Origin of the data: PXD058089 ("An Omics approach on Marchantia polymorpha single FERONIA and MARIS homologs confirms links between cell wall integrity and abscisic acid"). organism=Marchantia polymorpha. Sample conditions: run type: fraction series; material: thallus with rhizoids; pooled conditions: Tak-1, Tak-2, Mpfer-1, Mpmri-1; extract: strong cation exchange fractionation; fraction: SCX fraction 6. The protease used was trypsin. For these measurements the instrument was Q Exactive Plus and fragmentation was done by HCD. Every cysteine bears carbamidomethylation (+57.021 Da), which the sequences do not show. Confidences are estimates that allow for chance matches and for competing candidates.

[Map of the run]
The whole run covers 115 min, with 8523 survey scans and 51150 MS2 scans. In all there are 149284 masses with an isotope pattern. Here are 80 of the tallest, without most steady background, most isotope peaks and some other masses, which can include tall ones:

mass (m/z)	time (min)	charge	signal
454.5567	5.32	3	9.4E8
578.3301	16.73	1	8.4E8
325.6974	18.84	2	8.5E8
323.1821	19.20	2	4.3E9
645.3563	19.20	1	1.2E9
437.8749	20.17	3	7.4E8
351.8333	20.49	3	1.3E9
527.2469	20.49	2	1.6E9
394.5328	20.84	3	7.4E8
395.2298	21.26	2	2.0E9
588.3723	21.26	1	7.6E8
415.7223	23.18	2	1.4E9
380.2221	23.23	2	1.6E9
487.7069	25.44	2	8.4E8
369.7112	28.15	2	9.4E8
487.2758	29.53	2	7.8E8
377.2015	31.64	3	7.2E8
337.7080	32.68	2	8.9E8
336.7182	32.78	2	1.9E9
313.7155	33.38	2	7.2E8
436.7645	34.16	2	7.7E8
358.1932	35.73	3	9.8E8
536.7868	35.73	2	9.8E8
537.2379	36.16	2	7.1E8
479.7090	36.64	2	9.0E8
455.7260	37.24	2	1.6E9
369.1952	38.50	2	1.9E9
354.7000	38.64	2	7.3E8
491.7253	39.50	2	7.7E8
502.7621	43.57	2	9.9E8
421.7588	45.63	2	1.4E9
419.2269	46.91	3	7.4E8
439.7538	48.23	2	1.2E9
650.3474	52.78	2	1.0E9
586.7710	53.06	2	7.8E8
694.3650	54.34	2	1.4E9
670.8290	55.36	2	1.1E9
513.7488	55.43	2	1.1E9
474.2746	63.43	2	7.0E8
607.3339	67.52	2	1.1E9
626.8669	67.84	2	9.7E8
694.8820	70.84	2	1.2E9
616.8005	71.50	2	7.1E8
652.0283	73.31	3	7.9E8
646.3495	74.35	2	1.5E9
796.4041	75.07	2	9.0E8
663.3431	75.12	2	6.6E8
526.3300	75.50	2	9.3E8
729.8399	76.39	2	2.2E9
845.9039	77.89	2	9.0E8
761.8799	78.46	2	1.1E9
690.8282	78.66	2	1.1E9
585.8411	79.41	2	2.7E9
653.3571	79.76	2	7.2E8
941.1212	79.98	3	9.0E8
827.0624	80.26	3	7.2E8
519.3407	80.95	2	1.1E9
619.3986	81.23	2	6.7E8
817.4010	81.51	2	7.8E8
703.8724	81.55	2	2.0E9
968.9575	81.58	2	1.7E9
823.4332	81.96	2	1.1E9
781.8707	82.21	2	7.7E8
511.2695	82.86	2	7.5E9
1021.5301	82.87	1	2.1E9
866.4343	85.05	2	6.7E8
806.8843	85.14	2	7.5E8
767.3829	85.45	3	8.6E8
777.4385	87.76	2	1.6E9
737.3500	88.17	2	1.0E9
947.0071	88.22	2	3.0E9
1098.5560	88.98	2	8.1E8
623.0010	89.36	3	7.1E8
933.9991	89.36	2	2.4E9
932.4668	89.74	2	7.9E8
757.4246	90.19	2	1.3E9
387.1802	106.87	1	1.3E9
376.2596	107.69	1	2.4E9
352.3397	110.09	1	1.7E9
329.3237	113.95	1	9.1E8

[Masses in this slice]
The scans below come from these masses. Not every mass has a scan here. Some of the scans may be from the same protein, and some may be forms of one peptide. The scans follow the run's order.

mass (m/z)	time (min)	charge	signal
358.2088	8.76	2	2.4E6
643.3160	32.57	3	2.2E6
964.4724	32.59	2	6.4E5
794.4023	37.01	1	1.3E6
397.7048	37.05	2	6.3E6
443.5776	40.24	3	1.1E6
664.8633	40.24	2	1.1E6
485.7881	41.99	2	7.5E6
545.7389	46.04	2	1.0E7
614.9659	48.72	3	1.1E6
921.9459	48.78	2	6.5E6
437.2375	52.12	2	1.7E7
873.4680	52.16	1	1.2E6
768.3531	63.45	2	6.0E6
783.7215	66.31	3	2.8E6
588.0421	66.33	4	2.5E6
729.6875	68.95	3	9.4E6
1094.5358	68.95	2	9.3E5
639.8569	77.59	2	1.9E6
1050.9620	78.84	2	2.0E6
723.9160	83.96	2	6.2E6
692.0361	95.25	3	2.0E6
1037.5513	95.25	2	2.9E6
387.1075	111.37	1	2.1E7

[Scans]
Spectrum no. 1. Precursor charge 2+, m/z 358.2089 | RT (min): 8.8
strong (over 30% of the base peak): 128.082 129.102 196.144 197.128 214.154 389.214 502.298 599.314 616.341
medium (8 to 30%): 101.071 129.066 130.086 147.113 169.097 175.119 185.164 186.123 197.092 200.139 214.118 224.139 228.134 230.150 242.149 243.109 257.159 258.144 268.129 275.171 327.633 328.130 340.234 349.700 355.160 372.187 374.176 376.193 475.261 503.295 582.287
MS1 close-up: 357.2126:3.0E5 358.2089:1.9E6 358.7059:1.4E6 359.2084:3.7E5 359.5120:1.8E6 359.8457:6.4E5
Assignments:
y1-18	129.10
y1-17	130.09
y1	147.11
a2	186.12
b2-17	197.09
y2-18	200.14
b2	214.12
internal GNA	243.11
y4-17	372.19
y4	389.21
y5	502.30
y6-17	599.31
y6	616.34
Peptide call: VNIGNAK
Probability correct: 70%
Also possible: VNGGLQK (confidence 15%)
From: Major facilitator superfamily (MFS) profile domain-containing protein (MARPO_0077s0040, A0A2R6WLK7), if the peptide is right

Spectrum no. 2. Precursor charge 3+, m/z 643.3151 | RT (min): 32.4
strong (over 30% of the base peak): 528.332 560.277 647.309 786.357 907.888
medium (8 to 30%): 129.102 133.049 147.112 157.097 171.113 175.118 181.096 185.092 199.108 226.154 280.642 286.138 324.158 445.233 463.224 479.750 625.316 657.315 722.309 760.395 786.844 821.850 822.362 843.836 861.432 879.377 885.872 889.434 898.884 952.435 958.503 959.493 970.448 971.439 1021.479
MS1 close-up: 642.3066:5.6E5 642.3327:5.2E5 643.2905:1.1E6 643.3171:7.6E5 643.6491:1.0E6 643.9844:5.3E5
Assignments:
internal PS-28	157.10
y1	175.12
internal PS	185.09
b4-17(2+)	199.11
b2	226.15
y6(2+)	280.64
internal PTS	286.14
y7(2+)	324.16
y5	463.22
y10(2+)	479.75
y6	560.28
y7	647.31
b7	657.32
y8	760.40
b8	786.36
y9	861.43
b10-18	952.44
y10	958.50
b10	970.45
Peptide call: KPTSGGEEPSPTLSPSGSGR
Probability correct: 99%
Also possible: none
From: Uncharacterized protein (Mp_1g03140, A0AAF6AKZ6)

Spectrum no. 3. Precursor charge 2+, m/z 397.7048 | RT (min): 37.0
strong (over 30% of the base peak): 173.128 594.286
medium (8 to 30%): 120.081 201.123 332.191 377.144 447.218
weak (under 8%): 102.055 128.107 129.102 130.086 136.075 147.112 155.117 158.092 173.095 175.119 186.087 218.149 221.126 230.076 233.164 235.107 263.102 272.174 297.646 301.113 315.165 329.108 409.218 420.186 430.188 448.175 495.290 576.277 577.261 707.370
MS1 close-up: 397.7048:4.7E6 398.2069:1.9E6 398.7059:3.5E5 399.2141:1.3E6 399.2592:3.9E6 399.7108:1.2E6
Assignments:
imm F	120.08
y1-18	129.10
y1-17	130.09
y1	147.11
internal NA-28	158.09
a2	173.13
internal NA	186.09
b2	201.12
y2	218.15
internal DN	230.08
internal FD-28	235.11
internal FD	263.10
y5(2+)	297.65
internal DNA	301.11
y3-17	315.17
y3	332.19
internal FDN	377.14
y4-17	430.19
y4	447.22
y5-18	576.28
b5	577.26
y5	594.29
y6	707.37
Peptide call: SLFDNAK
Probability correct: 99%
Also possible: none
From: ABC transporter domain-containing protein (AXG93_531s1050, A0A176VQF0)

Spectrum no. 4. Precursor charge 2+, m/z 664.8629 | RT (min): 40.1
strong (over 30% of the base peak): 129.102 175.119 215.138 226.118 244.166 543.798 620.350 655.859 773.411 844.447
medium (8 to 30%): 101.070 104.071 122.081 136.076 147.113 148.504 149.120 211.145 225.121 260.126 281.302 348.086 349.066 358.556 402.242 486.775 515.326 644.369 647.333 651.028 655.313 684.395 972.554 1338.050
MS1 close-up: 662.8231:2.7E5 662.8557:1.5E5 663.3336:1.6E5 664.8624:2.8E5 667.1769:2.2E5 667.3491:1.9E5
Assignments:
imm Q	101.07
y1	175.12
a2	215.14
b2-18	225.12
y3	402.24
y8(2+)	486.78
y4	515.33
y9(2+)	543.80
y5	644.37
parent-18(2+)	655.86
y6	773.41
y7	844.45
y8	972.55
Peptide call: EINKAEELVQR
Probability correct: 99%
Also possible: none
From: ABC transporter domain-containing protein (AXG93_531s1050, A0A176VQF0)

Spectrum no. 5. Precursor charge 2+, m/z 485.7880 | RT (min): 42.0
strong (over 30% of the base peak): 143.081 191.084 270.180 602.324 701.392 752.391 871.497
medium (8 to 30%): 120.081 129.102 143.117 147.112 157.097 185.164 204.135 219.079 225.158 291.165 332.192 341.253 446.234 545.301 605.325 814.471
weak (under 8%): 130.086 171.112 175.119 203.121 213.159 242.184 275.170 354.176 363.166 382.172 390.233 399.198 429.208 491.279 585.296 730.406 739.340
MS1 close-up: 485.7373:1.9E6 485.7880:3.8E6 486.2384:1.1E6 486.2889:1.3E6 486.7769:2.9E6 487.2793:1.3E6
Assignments:
a2	129.10
y1-17	130.09
internal GL-28	143.12
y1	147.11
b2	157.10
internal GL	171.11
internal LV-28	185.16
y2	204.14
internal LV	213.16
a3	242.18
b3	270.18
y3	275.17
y4	332.19
y5-17	429.21
y5	446.23
y6	545.30
y7-17	585.30
y7	602.32
y8	701.39
y9	814.47
y10	871.50
Peptide call: VGLVGVNGAGK
Probability correct: 99%
Also possible: none
From: ABC transporter domain-containing protein (AXG93_531s1050, A0A176VQF0)

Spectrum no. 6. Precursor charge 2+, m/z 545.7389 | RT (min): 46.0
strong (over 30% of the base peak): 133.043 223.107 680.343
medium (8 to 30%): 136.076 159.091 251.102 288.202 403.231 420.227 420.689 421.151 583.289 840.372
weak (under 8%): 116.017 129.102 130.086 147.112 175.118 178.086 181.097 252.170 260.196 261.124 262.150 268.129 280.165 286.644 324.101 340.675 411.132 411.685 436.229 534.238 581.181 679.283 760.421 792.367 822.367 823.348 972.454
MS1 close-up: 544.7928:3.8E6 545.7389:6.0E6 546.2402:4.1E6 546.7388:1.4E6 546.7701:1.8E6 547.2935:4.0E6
Assignments:
y1-18	129.10
y1-17	130.09
imm C(cam)	133.04
imm Y	136.08
y1	147.11
a2	223.11
b2	251.10
y2	260.20
internal PY	261.12
internal YC	324.10
y5(2+)	340.68
b3	411.13
y3	420.23
y6(2+)	420.69
internal YCP	421.15
internal PYCI	534.24
internal CPYC	581.18
y4	583.29
y5	680.34
y6-17	823.35
y6	840.37
Peptide call: SYCPYCIK
Probability correct: 99%
Also possible: none
From: Glutaredoxin domain-containing protein (Mp_5g00480, A0AAF6BDG7)

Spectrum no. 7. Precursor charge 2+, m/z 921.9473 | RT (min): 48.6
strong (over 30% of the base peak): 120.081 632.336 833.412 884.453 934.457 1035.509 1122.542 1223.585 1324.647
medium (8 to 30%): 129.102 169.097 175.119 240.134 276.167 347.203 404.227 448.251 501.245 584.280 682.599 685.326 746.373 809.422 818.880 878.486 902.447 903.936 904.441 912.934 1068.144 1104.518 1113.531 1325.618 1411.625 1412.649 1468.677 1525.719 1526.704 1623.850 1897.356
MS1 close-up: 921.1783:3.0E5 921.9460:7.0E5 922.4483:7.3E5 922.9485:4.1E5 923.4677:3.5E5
Assignments:
imm F	120.08
y1	175.12
y2	276.17
y3	347.20
y4	448.25
b6-18	501.25
y6	632.34
y7	746.37
y8	833.41
parent-18(2+)	912.93
y9	934.46
y10	1035.51
y11-18	1104.52
y11	1122.54
y12	1223.59
y13	1324.65
y15	1468.68
y16	1525.72
Peptide call: LGFGGSTTSTTSNPSTATR
Probability correct: 99%
Also possible: none
From: Uncharacterized protein (Mp_1g03140, A0AAF6AKZ6)

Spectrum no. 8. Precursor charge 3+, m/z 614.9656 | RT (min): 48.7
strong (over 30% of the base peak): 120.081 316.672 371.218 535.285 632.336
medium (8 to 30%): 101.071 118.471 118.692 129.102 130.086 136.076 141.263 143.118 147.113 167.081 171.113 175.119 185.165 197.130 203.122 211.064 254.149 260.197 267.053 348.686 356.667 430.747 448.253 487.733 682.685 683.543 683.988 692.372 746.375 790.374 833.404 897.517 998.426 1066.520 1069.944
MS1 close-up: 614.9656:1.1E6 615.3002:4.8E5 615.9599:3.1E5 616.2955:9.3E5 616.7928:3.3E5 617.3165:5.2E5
The same neutral mass as scan 7, at another charge and at about the same time. Recurring here: scan 7's y1, y4, y6 and y7.
Assignments:
imm F	120.08
a2	143.12
b2	171.11
y1	175.12
y6(2+)	316.67
y4	448.25
y5	535.29
y6	632.34
y7	746.38
b9-18	790.37
Peptide call: LGFGGSTTSTTSNPSTATR
Probability correct: 90%
Also possible: none
From: Uncharacterized protein (Mp_1g03140, A0AAF6AKZ6)

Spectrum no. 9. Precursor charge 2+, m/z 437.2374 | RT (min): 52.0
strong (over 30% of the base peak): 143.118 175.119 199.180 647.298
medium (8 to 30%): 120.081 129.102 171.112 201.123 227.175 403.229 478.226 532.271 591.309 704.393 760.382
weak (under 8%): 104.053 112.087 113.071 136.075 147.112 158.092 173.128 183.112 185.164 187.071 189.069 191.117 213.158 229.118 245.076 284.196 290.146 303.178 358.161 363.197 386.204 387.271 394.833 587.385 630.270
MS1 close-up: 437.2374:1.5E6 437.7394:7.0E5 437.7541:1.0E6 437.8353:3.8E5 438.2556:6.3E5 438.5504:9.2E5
Assignments:
imm R-17	112.09
y1-17	158.09
y1	175.12
a2	199.18
internal LD-28	201.12
b2	227.18
internal LD	229.12
internal DE	245.08
y2	290.15
internal LDE	358.16
y3-17	386.20
y3	403.23
y4	532.27
y5-17	630.27
y5	647.30
y6	760.38
Peptide call: LLDELDR
Probability correct: 95%
Also possible: none
From: ABC transporter domain-containing protein (AXG93_531s1050, A0A176VQF0)

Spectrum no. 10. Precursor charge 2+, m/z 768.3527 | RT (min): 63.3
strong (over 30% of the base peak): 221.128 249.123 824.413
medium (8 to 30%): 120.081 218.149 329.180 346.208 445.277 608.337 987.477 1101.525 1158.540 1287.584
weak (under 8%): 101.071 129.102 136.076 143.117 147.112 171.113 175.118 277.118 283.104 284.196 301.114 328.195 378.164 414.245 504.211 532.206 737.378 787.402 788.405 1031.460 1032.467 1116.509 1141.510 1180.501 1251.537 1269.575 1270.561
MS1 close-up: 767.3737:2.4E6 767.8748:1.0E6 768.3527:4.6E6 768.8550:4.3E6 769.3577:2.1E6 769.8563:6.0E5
Assignments:
imm Q	101.07
imm F	120.08
y1-18	129.10
imm Y	136.08
y1	147.11
y2	218.15
a2	221.13
b2	249.12
internal FE	277.12
internal EGN-18	283.10
internal EGN	301.11
y3-18	328.20
y3-17	329.18
y3	346.21
b3	378.16
y4	445.28
b5-17	532.21
y5	608.34
y6	737.38
y7	824.41
y8	987.48
y9	1101.53
y10-17	1141.51
y10	1158.54
y11-18	1269.58
y11-17	1270.56
y11	1287.58
Peptide call: TFEGNYSEYVQAK
Probability correct: 99%
Also possible: none
From: ABC transporter domain-containing protein (AXG93_531s1050, A0A176VQF0)

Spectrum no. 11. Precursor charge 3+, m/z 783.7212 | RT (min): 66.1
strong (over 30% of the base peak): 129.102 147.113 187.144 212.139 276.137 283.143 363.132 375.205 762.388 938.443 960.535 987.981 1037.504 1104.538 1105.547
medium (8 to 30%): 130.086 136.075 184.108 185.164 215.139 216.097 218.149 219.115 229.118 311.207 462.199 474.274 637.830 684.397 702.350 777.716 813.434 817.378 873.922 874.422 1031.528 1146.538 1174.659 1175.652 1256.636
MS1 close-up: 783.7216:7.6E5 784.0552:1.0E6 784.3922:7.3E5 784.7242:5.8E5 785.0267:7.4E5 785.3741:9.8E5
Assignments:
y1-18	129.10
y1-17	130.09
y1	147.11
b2-64	212.14
internal QS	216.10
y2	218.15
internal VE	229.12
b2	276.14
b3-64	311.21
b3	375.21
b4	474.27
y12(2+)	637.83
y13(2+)	702.35
parent-64(3+)	762.39
parent-18(3+)	777.72
y15(2+)	817.38
y16(2+)	873.92
y16(2+) 13C	874.42
y17(2+)	938.44
y18(2+)	987.98
y10	1031.53
y19(2+)	1037.50
y12-18	1256.64
Peptide call: M[+15.9949]KVVELDDEKDGDEIQSALAK
Probability correct: 99%
Also possible: none
From: Glutaredoxin domain-containing protein (Mp_5g00480, A0AAF6BDG7)

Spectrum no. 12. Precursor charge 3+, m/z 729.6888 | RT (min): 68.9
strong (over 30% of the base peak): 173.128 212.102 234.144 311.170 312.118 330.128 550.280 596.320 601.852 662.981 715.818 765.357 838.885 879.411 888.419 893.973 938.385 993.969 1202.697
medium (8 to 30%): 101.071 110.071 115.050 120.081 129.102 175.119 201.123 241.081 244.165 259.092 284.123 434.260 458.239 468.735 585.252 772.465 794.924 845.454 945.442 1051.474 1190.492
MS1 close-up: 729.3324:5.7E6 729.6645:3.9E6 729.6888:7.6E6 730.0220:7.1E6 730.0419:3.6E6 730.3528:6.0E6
Assignments:
imm Q	101.07
imm H	110.07
internal GG	115.05
imm F	120.08
y1-18	129.10
a2	173.13
b2	201.12
internal PN	212.10
y2	234.14
internal VPN	311.17
y4	434.26
internal PNVF	458.24
y19(3+)	662.98
y14(2+)	715.82
y15(2+)	765.36
y16(2+)	838.89
y17-18(2+)	879.41
y17(2+)	888.42
y9	938.39
y18(2+)	945.44
y19(2+)	993.97
y10	1051.47
Peptide call: TVPNVFVGGQHIGGCDDTVSK
Probability correct: 99%
Also possible: none
From: Glutaredoxin domain-containing protein (Mp_5g00480, A0AAF6BDG7)

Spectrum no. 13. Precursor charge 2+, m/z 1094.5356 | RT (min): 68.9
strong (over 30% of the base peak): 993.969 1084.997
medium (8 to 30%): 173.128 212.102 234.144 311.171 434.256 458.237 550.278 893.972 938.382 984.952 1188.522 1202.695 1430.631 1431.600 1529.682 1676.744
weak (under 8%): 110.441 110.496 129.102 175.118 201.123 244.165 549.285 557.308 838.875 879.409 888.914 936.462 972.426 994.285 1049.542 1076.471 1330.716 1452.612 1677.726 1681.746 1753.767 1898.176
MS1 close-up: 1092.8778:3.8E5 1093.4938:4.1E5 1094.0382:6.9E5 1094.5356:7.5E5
Assignments:
y1-18	129.10
a2	173.13
b2	201.12
internal PN	212.10
y2	234.14
internal VPN	311.17
y4	434.26
internal PNVF	458.24
y5	549.29
internal PNVFV	557.31
y16(2+)	838.88
y17-18(2+)	879.41
y9	938.38
y19-18(2+)	984.95
y19(2+)	993.97
parent-18(2+)	1085.00
y11	1188.52
y14	1430.63
y15	1529.68
y16	1676.74
b17	1753.77
Peptide call: TVPNVFVGGQHIGGCDDTVSK picked at isotope +1
Probability correct: 90%
Also possible: none
From: Glutaredoxin domain-containing protein (Mp_5g00480, A0AAF6BDG7)

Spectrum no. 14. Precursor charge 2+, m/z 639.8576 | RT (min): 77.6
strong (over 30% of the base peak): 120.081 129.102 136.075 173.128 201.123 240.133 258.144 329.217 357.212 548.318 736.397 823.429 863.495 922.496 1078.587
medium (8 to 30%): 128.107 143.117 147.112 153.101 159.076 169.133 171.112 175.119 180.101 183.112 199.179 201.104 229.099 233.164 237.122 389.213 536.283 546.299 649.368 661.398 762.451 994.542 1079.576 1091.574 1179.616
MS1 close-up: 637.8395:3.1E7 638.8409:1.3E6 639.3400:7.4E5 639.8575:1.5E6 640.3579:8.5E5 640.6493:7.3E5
Assignments:
imm F	120.08
y1-18	129.10
y1	147.11
internal TG	159.08
a2	173.13
b2-18	183.11
b2	201.12
b3-18	240.13
b3	258.14
a4	329.22
b4	357.21
y5	389.21
y6	536.28
y7	649.37
y8	736.40
y9	823.43
y10	922.50
y12	1078.59
Peptide call: VTGVVSSLFGGGAK
Probability correct: 99%
Also possible: none
From: Uncharacterized protein (Mp_1g03140, A0AAF6AKZ6)

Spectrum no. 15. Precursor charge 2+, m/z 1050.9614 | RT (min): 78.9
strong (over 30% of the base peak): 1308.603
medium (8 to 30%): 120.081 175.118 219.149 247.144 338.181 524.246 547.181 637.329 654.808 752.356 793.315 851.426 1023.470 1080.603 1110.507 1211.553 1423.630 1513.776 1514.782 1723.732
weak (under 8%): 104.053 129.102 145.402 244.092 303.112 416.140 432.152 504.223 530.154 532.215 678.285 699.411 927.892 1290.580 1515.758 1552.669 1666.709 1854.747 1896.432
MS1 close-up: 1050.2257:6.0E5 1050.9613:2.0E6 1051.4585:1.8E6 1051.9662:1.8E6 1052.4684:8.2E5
Assignments:
imm M	104.05
imm F	120.08
y1	175.12
a2	219.15
internal NE	244.09
b2	247.14
internal MGN	303.11
y2	338.18
internal GNED	416.14
internal MGNE	432.15
y4	524.25
b5-17	532.22
y5	637.33
y12(2+)	654.81
b6	678.29
y6	752.36
b7	793.32
y7	851.43
y17(2+)	927.89
y9	1023.47
y10	1110.51
y11	1211.55
y12-18	1290.58
y12	1308.60
y13	1423.63
y14	1552.67
y15	1666.71
y16	1723.73
Peptide call: FVMGNEDPTSGDVDLGEYR
Probability correct: 99%
Also possible: none
From: ABC transporter domain-containing protein (AXG93_531s1050, A0A176VQF0)

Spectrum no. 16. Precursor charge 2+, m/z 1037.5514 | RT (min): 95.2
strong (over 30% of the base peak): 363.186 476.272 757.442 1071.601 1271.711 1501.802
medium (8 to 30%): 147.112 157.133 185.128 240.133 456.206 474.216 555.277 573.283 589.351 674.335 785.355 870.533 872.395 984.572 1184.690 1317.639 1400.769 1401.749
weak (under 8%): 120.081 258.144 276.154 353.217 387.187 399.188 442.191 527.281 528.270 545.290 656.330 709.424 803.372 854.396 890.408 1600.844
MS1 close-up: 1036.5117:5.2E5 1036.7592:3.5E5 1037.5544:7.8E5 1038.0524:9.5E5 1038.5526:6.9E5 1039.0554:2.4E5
Assignments:
y1	147.11
a2	157.13
b2	185.13
y2-18	258.14
y2	276.15
y3	363.19
b4	387.19
b5-18	456.21
b5	474.22
y4	476.27
a6	545.29
b6-18	555.28
b6	573.28
y5	589.35
b7-18	656.33
b7	674.34
y7	757.44
b8-18	785.36
b8	803.37
y8	870.53
b9-18	872.40
b9	890.41
y9	984.57
y10	1071.60
y11	1184.69
y12	1271.71
b13	1317.64
y13	1400.77
y14	1501.80
Peptide call: ALSDSVTESISNLPALLSEK
Probability correct: 99%
Also possible: none
From: Uncharacterized protein (Mp_1g03140, A0AAF6AKZ6)

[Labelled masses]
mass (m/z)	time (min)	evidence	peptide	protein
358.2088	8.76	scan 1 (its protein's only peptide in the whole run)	VNIGNAK (uncertain)	Major facilitator superfamily (MFS) profile domain-containing protein (A0A2R6WLK7), if the peptide is right (rests on one peptide)
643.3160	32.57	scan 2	KPTSGGEEPSPTLSPSGSGR	Uncharacterized protein (A0AAF6AKZ6)
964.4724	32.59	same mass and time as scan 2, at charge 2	KPTSGGEEPSPTLSPSGSGR	Uncharacterized protein (A0AAF6AKZ6)
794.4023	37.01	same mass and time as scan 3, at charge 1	SLFDNAK	ABC transporter domain-containing protein (A0A176VQF0)
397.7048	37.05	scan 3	SLFDNAK	ABC transporter domain-containing protein (A0A176VQF0)
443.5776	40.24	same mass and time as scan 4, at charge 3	EINKAEELVQR	ABC transporter domain-containing protein (A0A176VQF0)
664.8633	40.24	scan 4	EINKAEELVQR	ABC transporter domain-containing protein (A0A176VQF0)
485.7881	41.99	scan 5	VGLVGVNGAGK	ABC transporter domain-containing protein (A0A176VQF0)
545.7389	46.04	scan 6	SYCPYCIK	Glutaredoxin domain-containing protein (A0AAF6BDG7)
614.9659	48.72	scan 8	LGFGGSTTSTTSNPSTATR	Uncharacterized protein (A0AAF6AKZ6)
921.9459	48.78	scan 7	LGFGGSTTSTTSNPSTATR	Uncharacterized protein (A0AAF6AKZ6)
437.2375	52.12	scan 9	LLDELDR	ABC transporter domain-containing protein (A0A176VQF0)
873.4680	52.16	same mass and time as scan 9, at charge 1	LLDELDR	ABC transporter domain-containing protein (A0A176VQF0)
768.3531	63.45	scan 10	TFEGNYSEYVQAK	ABC transporter domain-containing protein (A0A176VQF0)
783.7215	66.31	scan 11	M[+15.9949]KVVELDDEKDGDEIQSALAK	Glutaredoxin domain-containing protein (A0AAF6BDG7)
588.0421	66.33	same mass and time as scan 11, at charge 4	M[+15.9949]KVVELDDEKDGDEIQSALAK	Glutaredoxin domain-containing protein (A0AAF6BDG7)
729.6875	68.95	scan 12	TVPNVFVGGQHIGGCDDTVSK	Glutaredoxin domain-containing protein (A0AAF6BDG7)
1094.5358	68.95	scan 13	TVPNVFVGGQHIGGCDDTVSK picked at isotope +1	Glutaredoxin domain-containing protein (A0AAF6BDG7)
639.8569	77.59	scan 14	VTGVVSSLFGGGAK	Uncharacterized protein (A0AAF6AKZ6)
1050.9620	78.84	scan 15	FVMGNEDPTSGDVDLGEYR	ABC transporter domain-containing protein (A0A176VQF0)
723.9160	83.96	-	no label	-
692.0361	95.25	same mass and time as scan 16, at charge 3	ALSDSVTESISNLPALLSEK	Uncharacterized protein (A0AAF6AKZ6)
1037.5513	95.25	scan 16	ALSDSVTESISNLPALLSEK	Uncharacterized protein (A0AAF6AKZ6)
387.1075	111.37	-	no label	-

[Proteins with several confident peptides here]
- Scans 2, 7, 8, 14 and 16: 4 peptides of Uncharacterized protein (Mp_1g03140, A0AAF6AKZ6). These scans cover residues 654-692 and 731-764 of its 789 residues.
- Scans 3, 4, 5, 9, 10 and 15: 6 peptides of ABC transporter domain-containing protein (AXG93_531s1050, A0A176VQF0). These scans cover residues 300-310, 390-396, 510-522, 539-549, 612-618 and 643-661 of its 866 residues.
- Scans 6, 11, 12 and 13: 3 peptides of Glutaredoxin domain-containing protein (Mp_5g00480, A0AAF6BDG7). These scans cover residues 21-28, 40-60 and 66-86 of its 102 residues.